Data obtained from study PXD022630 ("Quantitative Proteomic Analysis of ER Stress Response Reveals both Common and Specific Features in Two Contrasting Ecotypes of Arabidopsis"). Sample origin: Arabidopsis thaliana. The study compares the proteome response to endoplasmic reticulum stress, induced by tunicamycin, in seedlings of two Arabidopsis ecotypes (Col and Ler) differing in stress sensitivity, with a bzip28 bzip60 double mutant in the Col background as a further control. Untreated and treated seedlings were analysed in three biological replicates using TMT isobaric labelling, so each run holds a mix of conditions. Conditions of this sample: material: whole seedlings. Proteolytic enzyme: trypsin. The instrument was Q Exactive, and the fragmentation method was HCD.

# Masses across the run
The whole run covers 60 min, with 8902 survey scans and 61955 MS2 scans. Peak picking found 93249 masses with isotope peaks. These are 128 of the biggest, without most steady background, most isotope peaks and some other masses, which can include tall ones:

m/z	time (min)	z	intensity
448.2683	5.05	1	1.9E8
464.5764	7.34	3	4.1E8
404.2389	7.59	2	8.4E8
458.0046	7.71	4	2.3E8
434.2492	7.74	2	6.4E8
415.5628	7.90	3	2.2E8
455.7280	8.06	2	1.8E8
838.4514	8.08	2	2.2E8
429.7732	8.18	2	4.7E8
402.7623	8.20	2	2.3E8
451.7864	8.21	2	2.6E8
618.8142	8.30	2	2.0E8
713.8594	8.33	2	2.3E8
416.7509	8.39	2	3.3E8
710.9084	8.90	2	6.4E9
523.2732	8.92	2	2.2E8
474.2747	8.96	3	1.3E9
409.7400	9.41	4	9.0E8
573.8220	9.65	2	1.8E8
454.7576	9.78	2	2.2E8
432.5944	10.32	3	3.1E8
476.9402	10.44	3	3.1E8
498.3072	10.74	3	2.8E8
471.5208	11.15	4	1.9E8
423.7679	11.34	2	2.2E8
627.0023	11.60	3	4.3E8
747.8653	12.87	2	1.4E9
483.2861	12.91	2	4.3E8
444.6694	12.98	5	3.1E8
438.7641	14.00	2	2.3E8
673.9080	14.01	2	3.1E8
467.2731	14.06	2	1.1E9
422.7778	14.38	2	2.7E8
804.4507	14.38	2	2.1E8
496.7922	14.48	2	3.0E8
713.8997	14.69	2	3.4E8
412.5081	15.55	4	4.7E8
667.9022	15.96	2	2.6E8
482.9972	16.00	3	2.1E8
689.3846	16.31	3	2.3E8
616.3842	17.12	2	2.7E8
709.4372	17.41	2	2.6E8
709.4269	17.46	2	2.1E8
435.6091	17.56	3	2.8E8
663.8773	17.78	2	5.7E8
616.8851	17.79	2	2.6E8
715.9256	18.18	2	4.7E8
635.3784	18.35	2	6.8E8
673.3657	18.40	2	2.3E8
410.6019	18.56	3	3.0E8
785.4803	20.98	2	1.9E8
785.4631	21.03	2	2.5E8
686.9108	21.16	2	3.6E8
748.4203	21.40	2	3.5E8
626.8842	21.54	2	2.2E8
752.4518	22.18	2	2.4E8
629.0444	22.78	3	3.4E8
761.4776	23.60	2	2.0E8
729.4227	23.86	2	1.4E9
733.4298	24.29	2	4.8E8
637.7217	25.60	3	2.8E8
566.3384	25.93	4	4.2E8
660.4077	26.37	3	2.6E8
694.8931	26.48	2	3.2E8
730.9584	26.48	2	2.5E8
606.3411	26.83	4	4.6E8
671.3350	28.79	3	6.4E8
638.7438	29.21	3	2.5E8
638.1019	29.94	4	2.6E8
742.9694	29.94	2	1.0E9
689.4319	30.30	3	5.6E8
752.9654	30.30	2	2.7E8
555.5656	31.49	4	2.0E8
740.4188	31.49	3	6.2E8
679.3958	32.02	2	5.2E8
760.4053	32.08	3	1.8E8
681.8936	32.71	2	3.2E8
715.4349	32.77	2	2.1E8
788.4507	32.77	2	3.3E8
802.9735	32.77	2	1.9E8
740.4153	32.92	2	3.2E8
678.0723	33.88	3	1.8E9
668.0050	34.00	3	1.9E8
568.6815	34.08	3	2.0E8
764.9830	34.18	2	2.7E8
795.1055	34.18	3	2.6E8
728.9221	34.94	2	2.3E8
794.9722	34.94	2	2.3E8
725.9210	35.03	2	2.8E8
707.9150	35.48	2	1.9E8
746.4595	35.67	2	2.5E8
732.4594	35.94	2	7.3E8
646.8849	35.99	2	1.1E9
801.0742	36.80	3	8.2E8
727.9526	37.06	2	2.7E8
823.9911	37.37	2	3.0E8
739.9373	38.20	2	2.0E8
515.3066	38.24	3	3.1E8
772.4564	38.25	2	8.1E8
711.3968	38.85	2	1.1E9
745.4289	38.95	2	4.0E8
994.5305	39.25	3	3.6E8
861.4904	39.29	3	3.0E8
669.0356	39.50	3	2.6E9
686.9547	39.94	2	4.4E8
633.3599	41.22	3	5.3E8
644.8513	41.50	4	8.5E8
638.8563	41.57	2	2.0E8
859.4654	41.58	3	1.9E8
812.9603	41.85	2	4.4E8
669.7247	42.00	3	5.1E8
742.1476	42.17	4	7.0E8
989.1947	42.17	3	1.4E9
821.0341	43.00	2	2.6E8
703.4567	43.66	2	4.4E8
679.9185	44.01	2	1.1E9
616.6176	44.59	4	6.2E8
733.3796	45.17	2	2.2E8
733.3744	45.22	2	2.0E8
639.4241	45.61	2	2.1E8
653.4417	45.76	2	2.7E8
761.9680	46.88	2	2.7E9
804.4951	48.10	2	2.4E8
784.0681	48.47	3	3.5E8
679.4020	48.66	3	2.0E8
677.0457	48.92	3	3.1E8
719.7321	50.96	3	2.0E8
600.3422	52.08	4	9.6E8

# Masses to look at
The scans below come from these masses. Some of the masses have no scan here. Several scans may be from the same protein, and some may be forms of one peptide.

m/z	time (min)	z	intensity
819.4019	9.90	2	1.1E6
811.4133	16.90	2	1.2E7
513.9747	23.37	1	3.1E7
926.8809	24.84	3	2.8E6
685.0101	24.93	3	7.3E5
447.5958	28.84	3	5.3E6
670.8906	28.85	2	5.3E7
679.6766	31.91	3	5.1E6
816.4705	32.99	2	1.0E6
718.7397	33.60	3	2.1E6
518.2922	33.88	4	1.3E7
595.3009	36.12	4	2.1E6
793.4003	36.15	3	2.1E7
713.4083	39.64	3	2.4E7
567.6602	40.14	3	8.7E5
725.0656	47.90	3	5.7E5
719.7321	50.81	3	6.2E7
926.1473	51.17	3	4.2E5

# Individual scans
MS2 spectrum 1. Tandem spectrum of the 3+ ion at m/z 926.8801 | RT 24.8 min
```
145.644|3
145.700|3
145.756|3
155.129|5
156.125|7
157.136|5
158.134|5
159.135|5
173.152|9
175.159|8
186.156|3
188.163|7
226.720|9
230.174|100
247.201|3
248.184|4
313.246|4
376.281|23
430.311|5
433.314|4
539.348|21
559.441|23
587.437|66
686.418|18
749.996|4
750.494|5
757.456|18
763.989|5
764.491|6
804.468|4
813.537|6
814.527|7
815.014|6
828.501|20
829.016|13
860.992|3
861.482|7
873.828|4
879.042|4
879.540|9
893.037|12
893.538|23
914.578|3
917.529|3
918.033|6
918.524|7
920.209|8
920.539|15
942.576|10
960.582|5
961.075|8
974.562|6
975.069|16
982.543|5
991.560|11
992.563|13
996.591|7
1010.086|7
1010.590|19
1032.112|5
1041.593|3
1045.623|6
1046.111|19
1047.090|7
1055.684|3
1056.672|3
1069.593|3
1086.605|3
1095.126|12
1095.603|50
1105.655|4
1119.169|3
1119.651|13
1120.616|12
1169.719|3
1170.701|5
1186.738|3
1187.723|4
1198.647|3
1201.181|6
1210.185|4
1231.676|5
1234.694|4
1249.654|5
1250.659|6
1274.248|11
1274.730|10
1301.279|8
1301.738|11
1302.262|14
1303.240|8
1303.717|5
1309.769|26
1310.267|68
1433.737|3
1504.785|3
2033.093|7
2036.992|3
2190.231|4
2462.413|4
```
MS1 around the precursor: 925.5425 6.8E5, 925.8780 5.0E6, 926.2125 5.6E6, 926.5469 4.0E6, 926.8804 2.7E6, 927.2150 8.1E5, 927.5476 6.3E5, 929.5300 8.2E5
Explained peaks:
376.28 → y1+
539.35 → y2+
686.42 → y3+
757.46 → y4+
828.50 → y5+
991.56 → y6+
1120.62 → y7+
1249.65 → y8+
861.48 → y10++
918.03 → y11++
982.54 → y12++
1047.09 → y13++
2190.23 → y14+
1095.60 → y14++
587.44 → b1+
813.54 → b3+
942.58 → b4+
1055.68 → b5+
1170.70 → b6+
764.49 → b7++
829.02 → b8++
893.54 → b9++
975.07 → b10++
1010.59 → b11++
1046.11 → b12++
1119.65 → b13++
1201.18 → b14++
974.56 → y6-NH3+
1231.68 → y8-H2O+
1086.61 → y14-H2O++
559.44 → a1+
920.21 → p-H2O+++
920.54 → p-NH3+++
230.17 → intact tag
814.53 → b3+ 13C
918.52 → y11++ 13C
992.56 → y6+ 13C
1056.67 → b5+ 13C
1250.66 → y8+ 13C
First choice: (tmt)-K(tmt)PEEIN(deam)K(tmt)EEYAAFYK(tmt) via the M+2 peak, probability 85%

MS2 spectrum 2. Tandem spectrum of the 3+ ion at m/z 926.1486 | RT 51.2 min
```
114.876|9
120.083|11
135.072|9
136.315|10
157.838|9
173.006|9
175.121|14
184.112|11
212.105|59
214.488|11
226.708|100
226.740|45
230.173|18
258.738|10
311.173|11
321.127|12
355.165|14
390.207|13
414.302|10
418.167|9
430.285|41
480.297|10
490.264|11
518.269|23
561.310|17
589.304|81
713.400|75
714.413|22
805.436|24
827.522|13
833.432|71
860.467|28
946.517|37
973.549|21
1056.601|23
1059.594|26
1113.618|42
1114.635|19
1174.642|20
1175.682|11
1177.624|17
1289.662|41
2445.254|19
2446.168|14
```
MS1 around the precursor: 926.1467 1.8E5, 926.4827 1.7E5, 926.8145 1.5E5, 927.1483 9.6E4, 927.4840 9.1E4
Explained peaks:
175.12 → y1+
430.29 → y4+
713.40 → y7+
860.47 → y8+
973.55 → y9+
1177.62 → y11+
390.21 → b1+
518.27 → b2+
589.30 → b3+
833.43 → b5+
946.52 → b6+
1059.59 → b7+
1174.64 → b8+
1289.66 → b9+
1056.60 → y10-CH4SO+
1113.62 → y11-CH4SO+
490.26 → a2+
561.31 → a3+
805.44 → a5+
184.11 → internal-PN-CO
212.11 → internal-PN
311.17 → internal-PNV
355.17 → internal-PADA
120.08 → Imm-F
230.17 → intact tag
714.41 → y7+ 13C
1114.64 → y11-CH4SO+ 13C
First choice: (tmt)-C(cam)QAPFLLDDPNVGM(ox)LFPADAIAR, probability 50%; (tmt)-C(cam)QAPFLLDDPNVGM(ox)IFPADAIAR, probability 50%

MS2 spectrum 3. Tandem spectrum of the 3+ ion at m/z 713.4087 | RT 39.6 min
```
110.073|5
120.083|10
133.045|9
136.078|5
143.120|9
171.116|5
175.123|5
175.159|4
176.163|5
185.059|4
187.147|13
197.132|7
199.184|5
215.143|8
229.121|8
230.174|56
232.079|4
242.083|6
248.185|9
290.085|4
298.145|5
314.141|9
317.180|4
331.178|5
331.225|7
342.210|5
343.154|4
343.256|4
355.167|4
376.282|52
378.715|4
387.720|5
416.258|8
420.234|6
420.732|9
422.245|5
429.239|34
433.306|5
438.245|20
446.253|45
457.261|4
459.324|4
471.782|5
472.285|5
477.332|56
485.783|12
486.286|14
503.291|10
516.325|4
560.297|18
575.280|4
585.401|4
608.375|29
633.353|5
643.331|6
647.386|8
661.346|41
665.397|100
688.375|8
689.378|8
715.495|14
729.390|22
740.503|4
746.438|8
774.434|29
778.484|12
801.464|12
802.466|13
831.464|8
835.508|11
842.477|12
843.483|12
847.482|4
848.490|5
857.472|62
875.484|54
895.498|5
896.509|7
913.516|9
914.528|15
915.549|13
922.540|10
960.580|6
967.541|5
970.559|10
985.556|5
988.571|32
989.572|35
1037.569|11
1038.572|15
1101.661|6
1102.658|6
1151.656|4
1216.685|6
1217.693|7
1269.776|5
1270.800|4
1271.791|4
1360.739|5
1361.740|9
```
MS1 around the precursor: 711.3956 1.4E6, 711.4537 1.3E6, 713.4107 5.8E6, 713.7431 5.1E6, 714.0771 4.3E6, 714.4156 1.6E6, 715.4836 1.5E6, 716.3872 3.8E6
Explained peaks:
376.28 → y1+
477.33 → y2+
608.38 → y3+
665.40 → y4+
778.48 → y5+
835.51 → y6+
922.54 → y7+
1037.57 → y8+
331.23 → b1+
446.25 → b2+
560.30 → b3+
661.35 → b4+
774.43 → b5+
875.48 → b6+
988.57 → b7+
1101.66 → b8+
1216.69 → b9+
1360.74 → b11+
459.32 → y2-H2O+
647.39 → y4-H2O+
895.50 → y15-H2O++
643.33 → b4-H2O+
857.47 → b6-H2O+
970.56 → b7-H2O+
633.35 → a4+
746.44 → a5+
847.48 → a6+
960.58 → a7+
143.12 → internal-GI-CO
171.12 → internal-GI
187.15 → internal-TL-CO
197.13 → internal-TL-H2O
215.14 → internal-TL
229.12 → internal-ID
342.21 → internal-IID
429.24 → internal-IIDS
230.17 → intact tag
989.57 → b7+ 13C
1102.66 → b8+ 13C
1217.69 → b9+ 13C
First choice: (tmt)-TN(deam)NTLTIIDSGIGMTK(tmt), probability 95%; (tmt)-TNN(deam)TLTIIDSGIGMTK(tmt), probability 5%

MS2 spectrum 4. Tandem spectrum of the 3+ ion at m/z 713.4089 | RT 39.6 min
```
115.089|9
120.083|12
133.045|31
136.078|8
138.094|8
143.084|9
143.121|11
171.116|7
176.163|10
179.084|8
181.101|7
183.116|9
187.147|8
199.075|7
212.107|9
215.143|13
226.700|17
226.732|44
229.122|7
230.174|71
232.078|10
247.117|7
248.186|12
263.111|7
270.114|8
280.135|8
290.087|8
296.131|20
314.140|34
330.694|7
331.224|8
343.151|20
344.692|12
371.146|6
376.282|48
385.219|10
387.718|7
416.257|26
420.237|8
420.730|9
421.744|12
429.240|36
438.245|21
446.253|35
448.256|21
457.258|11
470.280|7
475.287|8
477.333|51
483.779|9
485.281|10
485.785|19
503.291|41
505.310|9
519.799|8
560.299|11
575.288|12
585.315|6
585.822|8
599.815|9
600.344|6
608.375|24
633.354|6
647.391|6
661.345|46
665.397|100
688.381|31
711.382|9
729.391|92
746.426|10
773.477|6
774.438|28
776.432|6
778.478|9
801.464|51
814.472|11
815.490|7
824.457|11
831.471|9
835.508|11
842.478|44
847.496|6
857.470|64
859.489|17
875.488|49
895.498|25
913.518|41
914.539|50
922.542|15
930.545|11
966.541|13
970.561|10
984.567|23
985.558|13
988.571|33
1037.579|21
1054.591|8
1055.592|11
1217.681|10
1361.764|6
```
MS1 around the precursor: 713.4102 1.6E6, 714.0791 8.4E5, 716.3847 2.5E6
Same precursor as scan 3 and at about the same time. Shared peaks include scan 3's y1+, y2+, y3+, y4+, y5+, y6+, y7+ and y8+.
Explained peaks:
376.28 → y1+
477.33 → y2+
608.38 → y3+
665.40 → y4+
778.48 → y5+
835.51 → y6+
922.54 → y7+
1037.58 → y8+
331.22 → b1+
446.25 → b2+
560.30 → b3+
661.35 → b4+
774.44 → b5+
875.49 → b6+
988.57 → b7+
647.39 → y4-H2O+
895.50 → y15-H2O++
857.47 → b6-H2O+
970.56 → b7-H2O+
633.35 → a4+
847.50 → a6+
429.24 → internal-IIDS
230.17 → intact tag
First choice: (tmt)-TN(deam)NTLTIIDSGIGMTK(tmt), probability 95%; (tmt)-TNN(deam)TLTIIDSGIGMTK(tmt), probability 5%

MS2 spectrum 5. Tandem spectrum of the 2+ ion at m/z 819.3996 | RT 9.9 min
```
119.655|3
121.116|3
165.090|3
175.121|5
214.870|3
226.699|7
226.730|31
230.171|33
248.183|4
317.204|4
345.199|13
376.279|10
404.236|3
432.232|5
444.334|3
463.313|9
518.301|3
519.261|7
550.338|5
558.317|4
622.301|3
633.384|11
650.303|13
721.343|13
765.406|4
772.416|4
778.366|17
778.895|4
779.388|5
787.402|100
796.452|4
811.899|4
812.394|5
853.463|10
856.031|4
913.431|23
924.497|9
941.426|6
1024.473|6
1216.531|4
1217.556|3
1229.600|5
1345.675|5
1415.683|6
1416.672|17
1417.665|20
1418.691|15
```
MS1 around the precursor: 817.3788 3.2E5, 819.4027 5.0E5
Explained peaks:
376.28 → y1+
463.31 → y2+
550.34 → y3+
345.20 → b1+
432.23 → b2+
519.26 → b3+
650.30 → b4+
721.34 → b5+
778.37 → b6+
941.43 → b7+
633.38 → y4-CH4SO+
796.45 → y5-CH4SO+
853.46 → y6-CH4SO+
924.50 → y7-CH4SO+
1229.60 → y10-CH4SO+
1024.47 → b8-CH4SO+
317.20 → a1+
404.24 → a2+
913.43 → a7+
787.40 → p-CH4SO++
230.17 → intact tag
First choice: (tmt)-DSSMAGYM(ox)SSK(tmt), probability 90%

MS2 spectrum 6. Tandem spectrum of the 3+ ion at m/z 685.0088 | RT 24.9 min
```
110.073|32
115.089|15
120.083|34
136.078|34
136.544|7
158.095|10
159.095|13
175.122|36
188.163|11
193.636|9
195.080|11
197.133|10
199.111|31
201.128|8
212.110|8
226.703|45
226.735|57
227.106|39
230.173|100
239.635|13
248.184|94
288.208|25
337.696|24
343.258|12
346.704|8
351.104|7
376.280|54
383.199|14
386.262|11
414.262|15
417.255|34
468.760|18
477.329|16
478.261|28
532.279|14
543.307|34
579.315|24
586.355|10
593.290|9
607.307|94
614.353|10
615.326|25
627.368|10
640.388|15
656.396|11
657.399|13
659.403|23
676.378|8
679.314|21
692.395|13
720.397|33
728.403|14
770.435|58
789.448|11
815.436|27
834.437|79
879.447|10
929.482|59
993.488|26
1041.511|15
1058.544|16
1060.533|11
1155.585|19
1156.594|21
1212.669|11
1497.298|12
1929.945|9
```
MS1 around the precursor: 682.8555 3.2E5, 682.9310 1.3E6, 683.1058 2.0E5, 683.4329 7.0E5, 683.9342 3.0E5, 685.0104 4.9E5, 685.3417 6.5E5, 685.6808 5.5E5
Explained peaks:
175.12 → y1+
288.21 → y2+
417.26 → y3+
532.28 → y4+
679.31 → y5+
879.45 → y7+
993.49 → y8+
478.26 → b2+
607.31 → b3+
720.40 → b4+
834.44 → b5+
1060.53 → b7+
158.10 → y1-NH3+
615.33 → y5-CH4SO+
728.40 → y6-CH4SO+
815.44 → y7-CH4SO+
929.48 → y8-CH4SO+
1058.54 → y9-CH4SO+
1155.59 → y10-CH4SO+
414.26 → b2-CH4SO+
543.31 → b3-CH4SO+
656.40 → b4-CH4SO+
770.44 → b5-CH4SO+
1156.59 → b8-H2O+
579.32 → a3+
692.40 → a4+
230.17 → intact tag
First choice: (tmt)-TM(ox)EINPENSIM(ox)DELR, probability 99%

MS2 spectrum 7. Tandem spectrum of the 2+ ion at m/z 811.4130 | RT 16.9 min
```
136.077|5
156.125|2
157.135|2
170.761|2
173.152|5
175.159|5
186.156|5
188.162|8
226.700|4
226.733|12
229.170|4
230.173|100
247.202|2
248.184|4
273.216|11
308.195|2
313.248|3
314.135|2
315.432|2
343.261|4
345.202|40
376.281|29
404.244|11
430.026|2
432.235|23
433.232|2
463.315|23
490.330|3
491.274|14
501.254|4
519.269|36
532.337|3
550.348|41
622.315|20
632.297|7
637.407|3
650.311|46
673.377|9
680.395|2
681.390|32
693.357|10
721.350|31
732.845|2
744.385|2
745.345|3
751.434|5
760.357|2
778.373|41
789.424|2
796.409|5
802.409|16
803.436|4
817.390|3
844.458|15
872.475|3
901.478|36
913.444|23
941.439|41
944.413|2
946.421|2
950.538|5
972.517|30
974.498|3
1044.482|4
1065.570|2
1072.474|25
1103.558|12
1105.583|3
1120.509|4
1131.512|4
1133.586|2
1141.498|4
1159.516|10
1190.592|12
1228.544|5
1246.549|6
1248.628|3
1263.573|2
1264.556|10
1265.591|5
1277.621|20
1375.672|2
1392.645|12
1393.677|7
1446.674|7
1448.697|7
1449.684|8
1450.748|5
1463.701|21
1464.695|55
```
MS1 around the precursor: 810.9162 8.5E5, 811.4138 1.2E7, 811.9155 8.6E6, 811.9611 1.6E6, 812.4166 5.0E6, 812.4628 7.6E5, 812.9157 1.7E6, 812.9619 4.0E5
Against scan 5, this peptide measures about 15.97 Da lighter. Shared peaks include that scan's b3+, b4+, b5+, b6+, b7+, y1+, y2+ and y3+.
Explained peaks:
376.28 → y1+
463.32 → y2+
550.35 → y3+
681.39 → y4+
844.46 → y5+
901.48 → y6+
972.52 → y7+
1103.56 → y8+
1190.59 → y9+
1277.62 → y10+
345.20 → b1+
432.24 → b2+
519.27 → b3+
650.31 → b4+
721.35 → b5+
778.37 → b6+
941.44 → b7+
1072.47 → b8+
1159.52 → b9+
1246.55 → b10+
532.34 → y3-H2O+
501.25 → b3-H2O+
632.30 → b4-H2O+
760.36 → b6-H2O+
1141.50 → b9-H2O+
1228.54 → b10-H2O+
404.24 → a2+
491.27 → a3+
622.32 → a4+
693.36 → a5+
913.44 → a7+
1044.48 → a8+
1131.51 → a9+
802.41 → p-H2O++
136.08 → Imm-Y
230.17 → intact tag
433.23 → b2+ 13C
First choice: (tmt)-DSSMAGYMSSK(tmt), probability 99%

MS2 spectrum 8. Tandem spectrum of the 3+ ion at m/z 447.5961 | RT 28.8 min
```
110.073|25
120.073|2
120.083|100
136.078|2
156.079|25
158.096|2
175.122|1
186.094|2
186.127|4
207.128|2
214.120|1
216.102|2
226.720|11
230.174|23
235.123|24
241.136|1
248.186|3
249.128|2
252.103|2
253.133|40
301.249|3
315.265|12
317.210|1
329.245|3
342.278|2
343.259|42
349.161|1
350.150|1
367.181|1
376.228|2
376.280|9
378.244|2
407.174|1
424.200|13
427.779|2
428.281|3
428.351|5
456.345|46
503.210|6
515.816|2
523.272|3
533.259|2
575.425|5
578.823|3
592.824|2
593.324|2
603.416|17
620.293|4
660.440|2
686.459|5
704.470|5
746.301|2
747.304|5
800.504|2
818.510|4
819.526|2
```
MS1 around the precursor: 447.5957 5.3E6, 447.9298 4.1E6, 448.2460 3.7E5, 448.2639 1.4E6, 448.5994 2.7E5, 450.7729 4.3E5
Explained peaks:
156.08 → y1+
253.13 → y2+
367.18 → y3+
424.20 → y4+
523.27 → y5+
343.26 → b1+
456.35 → b2+
603.42 → b3+
704.47 → b4+
818.51 → b5+
235.12 → y2-H2O+
350.15 → y3-NH3+
407.17 → y4-NH3+
620.29 → y6-NH3+
686.46 → b4-H2O+
800.50 → b5-H2O+
315.27 → a1+
428.35 → a2+
575.43 → a3+
186.13 → internal-NV-CO
214.12 → internal-NV
216.10 → internal-TN
249.13 → internal-FT
110.07 → Imm-H
120.08 → Imm-F
230.17 → intact tag
819.53 → b5+ 13C
First choice: (tmt)-IIFTNVGNPH, probability 99%

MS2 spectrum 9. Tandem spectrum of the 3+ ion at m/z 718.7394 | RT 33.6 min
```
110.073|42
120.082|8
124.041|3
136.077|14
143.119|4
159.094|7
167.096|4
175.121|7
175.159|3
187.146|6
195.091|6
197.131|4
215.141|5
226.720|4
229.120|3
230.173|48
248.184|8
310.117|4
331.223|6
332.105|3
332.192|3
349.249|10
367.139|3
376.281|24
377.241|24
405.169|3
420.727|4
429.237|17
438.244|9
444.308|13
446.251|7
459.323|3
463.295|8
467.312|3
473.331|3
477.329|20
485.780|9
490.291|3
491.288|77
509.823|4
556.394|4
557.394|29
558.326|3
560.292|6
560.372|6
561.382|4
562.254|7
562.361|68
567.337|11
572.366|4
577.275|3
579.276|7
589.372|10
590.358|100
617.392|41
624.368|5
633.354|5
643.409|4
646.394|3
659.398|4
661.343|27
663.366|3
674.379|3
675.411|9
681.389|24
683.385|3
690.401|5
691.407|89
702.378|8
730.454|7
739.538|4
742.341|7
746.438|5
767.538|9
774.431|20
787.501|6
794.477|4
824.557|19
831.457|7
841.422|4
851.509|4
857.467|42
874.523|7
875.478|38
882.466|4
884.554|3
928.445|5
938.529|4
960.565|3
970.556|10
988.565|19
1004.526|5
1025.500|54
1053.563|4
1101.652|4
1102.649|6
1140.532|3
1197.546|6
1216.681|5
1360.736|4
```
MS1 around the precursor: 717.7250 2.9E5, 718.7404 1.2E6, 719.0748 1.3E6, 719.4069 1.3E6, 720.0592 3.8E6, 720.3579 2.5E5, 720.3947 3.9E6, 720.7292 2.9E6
Compared with scan 4, this peptide measures about 15.99 Da heavier. The peaks in common include scan 4's b2+, b3+, b4+, b5+, b6+, b7+, y1+ and y2+. Shifted by that mass: scan 4's y3+ to 624.37, y4+ to 681.39, y5+ to 794.48, y7+ to 938.53, y8+ to 1053.56.
Explained peaks:
376.28 → y1+
477.33 → y2+
624.37 → y3+
681.39 → y4+
794.48 → y5+
938.53 → y7+
1053.56 → y8+
331.22 → b1+
446.25 → b2+
560.29 → b3+
661.34 → b4+
774.43 → b5+
875.48 → b6+
988.57 → b7+
1101.65 → b8+
1216.68 → b9+
1360.74 → b11+
459.32 → y2-H2O+
560.37 → y3-CH4SO+
617.39 → y4-CH4SO+
332.19 → y4-H2O++
787.50 → y6-CH4SO+
874.52 → y7-CH4SO+
1102.65 → y9-CH4SO+
857.47 → b6-H2O+
970.56 → b7-H2O+
633.35 → a4+
746.44 → a5+
960.57 → a7+
429.24 → internal-IIDS
230.17 → intact tag
561.38 → y3-CH4SO+ 13C
First choice: (tmt)-TN(deam)NTLTIIDSGIGM(ox)TK(tmt), probability 90%; (tmt)-TNN(deam)TLTIIDSGIGM(ox)TK(tmt), probability 10%

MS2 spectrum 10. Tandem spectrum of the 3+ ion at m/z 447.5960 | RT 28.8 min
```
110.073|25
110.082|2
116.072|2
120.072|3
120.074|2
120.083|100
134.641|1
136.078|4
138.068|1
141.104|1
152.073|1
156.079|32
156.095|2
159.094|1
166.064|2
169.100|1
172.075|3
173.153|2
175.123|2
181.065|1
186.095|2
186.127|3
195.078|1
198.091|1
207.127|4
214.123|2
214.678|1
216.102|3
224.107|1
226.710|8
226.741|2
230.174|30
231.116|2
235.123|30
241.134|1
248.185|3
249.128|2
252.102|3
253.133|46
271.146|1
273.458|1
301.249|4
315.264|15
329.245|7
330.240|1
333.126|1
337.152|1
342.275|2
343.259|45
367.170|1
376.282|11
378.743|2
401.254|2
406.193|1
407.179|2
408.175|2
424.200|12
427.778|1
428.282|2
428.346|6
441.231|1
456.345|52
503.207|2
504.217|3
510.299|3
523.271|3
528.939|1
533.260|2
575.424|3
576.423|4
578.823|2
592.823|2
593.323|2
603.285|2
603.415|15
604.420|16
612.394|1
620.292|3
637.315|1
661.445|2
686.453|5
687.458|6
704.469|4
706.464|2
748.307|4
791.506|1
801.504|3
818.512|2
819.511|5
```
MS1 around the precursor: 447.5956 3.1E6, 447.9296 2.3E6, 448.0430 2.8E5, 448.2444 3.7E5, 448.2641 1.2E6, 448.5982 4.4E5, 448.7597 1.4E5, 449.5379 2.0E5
The same precursor as scan 8 and at about the same time. Shared peaks include scan 8's b2+, b3+, b4+, b5+, y1+, y2+, y4+ and y5+.
Explained peaks:
156.08 → y1+
253.13 → y2+
424.20 → y4+
523.27 → y5+
637.32 → y6+
343.26 → b1+
456.35 → b2+
603.42 → b3+
704.47 → b4+
818.51 → b5+
138.07 → y1-H2O+
235.12 → y2-H2O+
406.19 → y4-H2O+
620.29 → y6-NH3+
686.45 → b4-H2O+
315.26 → a1+
428.35 → a2+
575.42 → a3+
172.08 → internal-GN
186.13 → internal-NV-CO
198.09 → internal-TN-H2O
214.12 → internal-NV
216.10 → internal-TN
231.12 → internal-FT-H2O
249.13 → internal-FT
271.15 → internal-NVG
110.07 → Imm-H
120.08 → Imm-F
230.17 → intact tag
First choice: (tmt)-IIFTNVGNPH, probability 99%

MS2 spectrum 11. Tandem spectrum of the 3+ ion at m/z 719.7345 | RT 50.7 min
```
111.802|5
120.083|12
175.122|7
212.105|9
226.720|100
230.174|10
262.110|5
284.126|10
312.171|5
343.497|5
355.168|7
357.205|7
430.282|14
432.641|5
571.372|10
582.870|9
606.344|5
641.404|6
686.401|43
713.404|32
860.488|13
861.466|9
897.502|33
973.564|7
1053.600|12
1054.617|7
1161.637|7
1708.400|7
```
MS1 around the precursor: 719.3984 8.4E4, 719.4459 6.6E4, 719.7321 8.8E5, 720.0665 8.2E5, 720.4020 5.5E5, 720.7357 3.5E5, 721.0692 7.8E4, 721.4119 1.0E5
Explained peaks:
175.12 → y1+
430.28 → y4+
713.40 → y7+
357.21 → y7++
860.49 → y8+
973.56 → y9+
1161.64 → y11+
571.37 → b3+
686.40 → b4+
897.50 → b6+
1053.60 → b8+
212.11 → internal-PN
284.13 → internal-PAD
355.17 → internal-PADA
120.08 → Imm-F
230.17 → intact tag
1054.62 → b8+ 13C
First choice: (tmt)-LLDDPNVGMLFPADAIAR, probability 50%; (tmt)-LLDDPNVGMIFPADAIAR, probability 50%

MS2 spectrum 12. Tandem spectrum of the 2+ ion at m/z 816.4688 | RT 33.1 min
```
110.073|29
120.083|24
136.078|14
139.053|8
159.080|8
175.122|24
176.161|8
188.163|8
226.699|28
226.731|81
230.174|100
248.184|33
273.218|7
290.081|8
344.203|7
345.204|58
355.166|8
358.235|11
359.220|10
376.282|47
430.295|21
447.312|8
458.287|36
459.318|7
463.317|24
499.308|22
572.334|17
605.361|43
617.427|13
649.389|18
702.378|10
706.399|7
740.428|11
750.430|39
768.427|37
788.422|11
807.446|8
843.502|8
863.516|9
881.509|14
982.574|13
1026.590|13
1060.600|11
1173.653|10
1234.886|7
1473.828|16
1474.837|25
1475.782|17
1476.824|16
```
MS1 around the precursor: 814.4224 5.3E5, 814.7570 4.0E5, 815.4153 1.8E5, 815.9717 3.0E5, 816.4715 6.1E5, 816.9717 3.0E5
Explained peaks:
376.28 → y1+
463.32 → y2+
649.39 → y4+
750.43 → y5+
863.52 → y6+
1026.59 → y7+
1173.65 → y8+
345.20 → b1+
458.29 → b2+
605.36 → b3+
768.43 → b4+
881.51 → b5+
982.57 → b6+
430.30 → a2+
740.43 → a4+
807.45 → p-NH3++
159.08 → internal-TG
120.08 → Imm-F
136.08 → Imm-Y
230.17 → intact tag
First choice: (tmt)-DIFYITGESK(tmt) via the M+1 peak, probability 99%

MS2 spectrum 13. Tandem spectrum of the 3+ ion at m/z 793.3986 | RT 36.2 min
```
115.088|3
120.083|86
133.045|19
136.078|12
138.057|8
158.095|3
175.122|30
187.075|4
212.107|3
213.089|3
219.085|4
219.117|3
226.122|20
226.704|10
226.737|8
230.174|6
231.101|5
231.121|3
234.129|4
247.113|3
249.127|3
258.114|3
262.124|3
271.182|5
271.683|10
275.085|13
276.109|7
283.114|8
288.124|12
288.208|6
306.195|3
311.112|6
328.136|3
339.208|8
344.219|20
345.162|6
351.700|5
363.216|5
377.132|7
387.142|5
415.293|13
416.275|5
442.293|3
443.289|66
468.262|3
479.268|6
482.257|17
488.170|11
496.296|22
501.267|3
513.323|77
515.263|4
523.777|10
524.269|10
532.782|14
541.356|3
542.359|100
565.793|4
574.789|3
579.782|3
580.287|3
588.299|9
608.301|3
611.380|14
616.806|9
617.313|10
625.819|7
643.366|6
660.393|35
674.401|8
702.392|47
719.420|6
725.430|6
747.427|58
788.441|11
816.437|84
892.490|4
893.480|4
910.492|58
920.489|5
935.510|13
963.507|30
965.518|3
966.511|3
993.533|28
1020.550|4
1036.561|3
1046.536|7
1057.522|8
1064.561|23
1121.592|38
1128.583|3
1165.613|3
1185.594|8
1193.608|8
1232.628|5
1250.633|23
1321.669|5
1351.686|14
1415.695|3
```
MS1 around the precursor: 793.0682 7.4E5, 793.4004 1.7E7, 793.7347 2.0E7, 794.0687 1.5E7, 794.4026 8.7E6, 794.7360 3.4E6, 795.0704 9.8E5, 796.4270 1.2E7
Explained peaks:
175.12 → y1+
288.21 → y2+
513.32 → y4+
660.39 → y5+
747.43 → y6+
910.49 → y7+
1057.52 → y8+
1185.59 → y10+
1415.70 → y12+
344.22 → b1+
443.29 → b2+
542.36 → b3+
702.39 → b4+
816.44 → b5+
963.51 → b6+
1064.56 → b7+
1193.61 → b8+
1250.63 → b9+
1321.67 → b10+
158.10 → y1-NH3+
271.18 → y2-NH3+
496.30 → y4-NH3+
643.37 → y5-NH3+
892.49 → y7-H2O+
993.53 → y8-CH4SO+
1121.59 → y10-CH4SO+
1351.69 → y12-CH4SO+
1046.54 → b7-H2O+
415.29 → a2+
674.40 → a4+
788.44 → a5+
935.51 → a6+
1036.56 → a7+
1165.61 → a8+
187.08 → internal-EG
213.09 → internal-TE-H2O
219.09 → internal-AM(ox)
226.12 → internal-PQ
231.10 → internal-TE
231.12 → internal-FT-H2O
234.13 → internal-NF-CO
249.13 → internal-FT
258.11 → internal-EGA
262.12 → internal-NF
275.09 → internal-C(cam)N
276.11 → internal-GAM(ox)
283.11 → internal-M(ox)Y-CO
288.12 → internal-TEG
311.11 → internal-M(ox)Y
339.21 → internal-PQI
120.08 → Imm-F
133.05 → Imm-C(cam)
136.08 → Imm-Y
230.17 → intact tag
893.48 → y7-H2O+ 13C
First choice: (tmt)-NVVC(cam)NFTEGAM(ox)YSFPQIR, probability 99%

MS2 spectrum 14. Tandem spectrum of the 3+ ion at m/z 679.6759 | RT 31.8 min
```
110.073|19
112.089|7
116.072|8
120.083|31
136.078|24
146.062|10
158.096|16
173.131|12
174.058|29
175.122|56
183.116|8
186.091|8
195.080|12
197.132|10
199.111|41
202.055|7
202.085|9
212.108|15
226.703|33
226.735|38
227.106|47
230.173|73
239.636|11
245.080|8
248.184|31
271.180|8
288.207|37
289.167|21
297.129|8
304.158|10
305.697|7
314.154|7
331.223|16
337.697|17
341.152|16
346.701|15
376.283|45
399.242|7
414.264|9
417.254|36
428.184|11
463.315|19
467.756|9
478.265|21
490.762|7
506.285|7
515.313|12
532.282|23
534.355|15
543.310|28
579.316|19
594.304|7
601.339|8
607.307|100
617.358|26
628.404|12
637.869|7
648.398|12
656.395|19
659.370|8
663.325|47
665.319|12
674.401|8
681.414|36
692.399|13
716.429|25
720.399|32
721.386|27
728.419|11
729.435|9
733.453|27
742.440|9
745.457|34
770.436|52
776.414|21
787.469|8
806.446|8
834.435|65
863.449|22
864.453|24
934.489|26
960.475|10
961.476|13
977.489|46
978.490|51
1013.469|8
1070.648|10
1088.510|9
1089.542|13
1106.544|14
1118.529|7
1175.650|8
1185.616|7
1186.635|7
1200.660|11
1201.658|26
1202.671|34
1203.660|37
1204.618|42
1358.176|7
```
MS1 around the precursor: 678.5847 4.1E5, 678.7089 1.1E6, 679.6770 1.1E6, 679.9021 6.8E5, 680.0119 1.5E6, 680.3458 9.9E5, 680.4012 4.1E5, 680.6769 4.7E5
Relative to scan 6, the neutral mass is about 16.00 Da lighter. Recurring here: scan 6's b2+, b3+, b4+, b5+, y1+, y2+, y3+ and y4+. Moved by the same mass: scan 6's y5+ to 663.33, y7+ to 863.45, y8+ to 977.49.
Explained peaks:
175.12 → y1+
288.21 → y2+
417.25 → y3+
532.28 → y4+
663.33 → y5+
776.41 → y6+
863.45 → y7+
977.49 → y8+
1106.54 → y9+
331.22 → b1+
478.27 → b2+
607.31 → b3+
720.40 → b4+
834.44 → b5+
158.10 → y1-NH3+
271.18 → y2-NH3+
399.24 → y3-H2O+
960.48 → y8-NH3+
1088.51 → y9-H2O+
414.26 → b2-CH4SO+
543.31 → b3-CH4SO+
656.40 → b4-CH4SO+
770.44 → b5-CH4SO+
579.32 → a3+
692.40 → a4+
806.45 → a5+
341.15 → internal-NPE
428.18 → internal-PENS
112.09 → Imm-R-NH3
230.17 → intact tag
864.45 → y7+ 13C
978.49 → y8+ 13C
First choice: (tmt)-TM(ox)EINPENSIMDELR, probability 99%

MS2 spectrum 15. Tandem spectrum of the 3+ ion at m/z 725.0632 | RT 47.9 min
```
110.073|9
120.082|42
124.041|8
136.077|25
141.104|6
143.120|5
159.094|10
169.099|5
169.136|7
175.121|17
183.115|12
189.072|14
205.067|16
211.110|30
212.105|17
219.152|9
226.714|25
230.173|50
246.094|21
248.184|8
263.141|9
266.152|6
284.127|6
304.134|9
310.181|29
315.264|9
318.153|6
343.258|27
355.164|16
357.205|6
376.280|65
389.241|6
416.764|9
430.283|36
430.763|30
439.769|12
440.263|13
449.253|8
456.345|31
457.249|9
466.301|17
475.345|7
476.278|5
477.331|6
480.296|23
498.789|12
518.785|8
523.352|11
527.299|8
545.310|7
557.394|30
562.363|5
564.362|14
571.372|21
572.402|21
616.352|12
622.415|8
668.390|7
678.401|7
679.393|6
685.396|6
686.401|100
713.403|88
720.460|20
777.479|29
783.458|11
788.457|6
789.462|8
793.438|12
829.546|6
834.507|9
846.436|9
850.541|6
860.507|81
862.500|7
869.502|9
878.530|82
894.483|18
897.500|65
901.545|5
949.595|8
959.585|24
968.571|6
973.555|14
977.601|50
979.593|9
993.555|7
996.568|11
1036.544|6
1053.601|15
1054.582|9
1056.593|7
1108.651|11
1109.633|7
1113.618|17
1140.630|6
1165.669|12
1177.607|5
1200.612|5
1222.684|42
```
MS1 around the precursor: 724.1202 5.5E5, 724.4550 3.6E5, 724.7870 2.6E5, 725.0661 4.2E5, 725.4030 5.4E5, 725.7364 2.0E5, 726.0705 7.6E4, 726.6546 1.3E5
Explained peaks:
175.12 → y1+
430.28 → y4+
545.31 → y5+
616.35 → y6+
713.40 → y7+
357.21 → y7++
973.56 → y9+
1177.61 → y11+
343.26 → b1+
456.35 → b2+
571.37 → b3+
686.40 → b4+
783.46 → b5+
897.50 → b6+
996.57 → b7+
527.30 → y5-H2O+
1056.59 → y10-CH4SO+
1113.62 → y11-CH4SO+
668.39 → b4-H2O+
315.26 → a1+
869.50 → a6+
968.57 → a7+
284.13 → internal-PAD
304.13 → internal-VGM(ox)
318.15 → internal-GM(ox)L
355.16 → internal-PADA
120.08 → Imm-F
230.17 → intact tag
First choice: (tmt)-LLDDPNVGM(ox)LFPADAIAR, probability 50%; (tmt)-LLDDPNVGM(ox)IFPADAIAR, probability 50%

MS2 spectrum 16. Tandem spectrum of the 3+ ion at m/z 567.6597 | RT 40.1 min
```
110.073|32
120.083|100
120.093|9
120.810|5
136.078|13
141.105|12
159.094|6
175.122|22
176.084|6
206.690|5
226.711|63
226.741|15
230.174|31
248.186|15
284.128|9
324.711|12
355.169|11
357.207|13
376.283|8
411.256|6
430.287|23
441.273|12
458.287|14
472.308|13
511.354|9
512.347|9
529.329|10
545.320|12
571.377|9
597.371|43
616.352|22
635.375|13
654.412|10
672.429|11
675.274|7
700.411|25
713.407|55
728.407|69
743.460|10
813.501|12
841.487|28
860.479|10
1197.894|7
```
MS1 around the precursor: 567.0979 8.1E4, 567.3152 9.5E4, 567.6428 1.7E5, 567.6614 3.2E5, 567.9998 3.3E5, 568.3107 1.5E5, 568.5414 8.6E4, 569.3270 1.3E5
Explained peaks:
175.12 → y1+
430.29 → y4+
545.32 → y5+
616.35 → y6+
713.41 → y7+
357.21 → y7++
860.48 → y8+
441.27 → b2+
597.37 → b4+
728.41 → b5+
841.49 → b6+
512.35 → a3+
700.41 → a5+
813.50 → a6+
284.13 → internal-PAD
355.17 → internal-PADA
120.08 → Imm-F
230.17 → intact tag
First choice: (tmt)-PNVGMLFPADAIAR, probability 50%; (tmt)-PNVGMIFPADAIAR, probability 50%

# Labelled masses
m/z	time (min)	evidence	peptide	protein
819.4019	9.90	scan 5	(tmt)-DSSMAGYM(ox)SSK(tmt)	HSP90-2
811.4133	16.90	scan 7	(tmt)-DSSMAGYMSSK(tmt)	HSP90-2
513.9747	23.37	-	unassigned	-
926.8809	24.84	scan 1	(tmt)-K(tmt)PEEIN(deam)K(tmt)EEYAAFYK(tmt) via the M+2 peak	HSP90-2 (or a close relative)
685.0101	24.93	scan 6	(tmt)-TM(ox)EINPENSIM(ox)DELR	HSP90-2 (or a close relative)
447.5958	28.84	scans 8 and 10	(tmt)-IIFTNVGNPH	GGAT1 (or a close relative)
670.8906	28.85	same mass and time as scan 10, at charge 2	(tmt)-IIFTNVGNPH	GGAT1 (or a close relative)
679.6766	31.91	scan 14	(tmt)-TM(ox)EINPENSIMDELR	HSP90-2 (or a close relative)
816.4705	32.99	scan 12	(tmt)-DIFYITGESK(tmt) via the M+1 peak	HSP90-2 (or a close relative)
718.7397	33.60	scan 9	(tmt)-TN(deam)NTLTIIDSGIGM(ox)TK(tmt) (site uncertain)	HSP90-2 (or a close relative)
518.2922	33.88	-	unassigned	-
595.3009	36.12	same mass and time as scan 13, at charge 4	(tmt)-NVVC(cam)NFTEGAM(ox)YSFPQIR	GGAT1
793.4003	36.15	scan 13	(tmt)-NVVC(cam)NFTEGAM(ox)YSFPQIR	GGAT1
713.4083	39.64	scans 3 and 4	(tmt)-TN(deam)NTLTIIDSGIGMTK(tmt) (site uncertain)	HSP90-2 (or a close relative)
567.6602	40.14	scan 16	(tmt)-PNVGMLFPADAIAR (I or L uncertain)	GGAT1 (or a close relative)
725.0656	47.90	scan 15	(tmt)-LLDDPNVGM(ox)LFPADAIAR (I or L uncertain)	GGAT1 (or a close relative)
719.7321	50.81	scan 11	(tmt)-LLDDPNVGMLFPADAIAR (I or L uncertain)	GGAT1 (or a close relative)
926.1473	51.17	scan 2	(tmt)-C(cam)QAPFLLDDPNVGM(ox)LFPADAIAR (I or L uncertain)	GGAT1 (or a close relative)

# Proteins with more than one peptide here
- Scans 1, 3, 4, 5, 6, 7, 9, 12 and 14: 5 peptides of Heat shock protein 90-2 (HSP90-2, P55737). These scans cover residues 72-87, 271-285, 461-470, 592-602 and 604-618 of its 699 residues. 4 of the peptides could also come from a close relative.
- Scans 2, 8, 10, 11, 13, 15 and 16: 5 peptides of Glutamate--glyoxylate aminotransferase 1 (GGAT1, Q9LR30). These scans cover residues 40-49, 66-88 and 379-396 of its 481 residues. 4 of the peptides could also come from a close relative.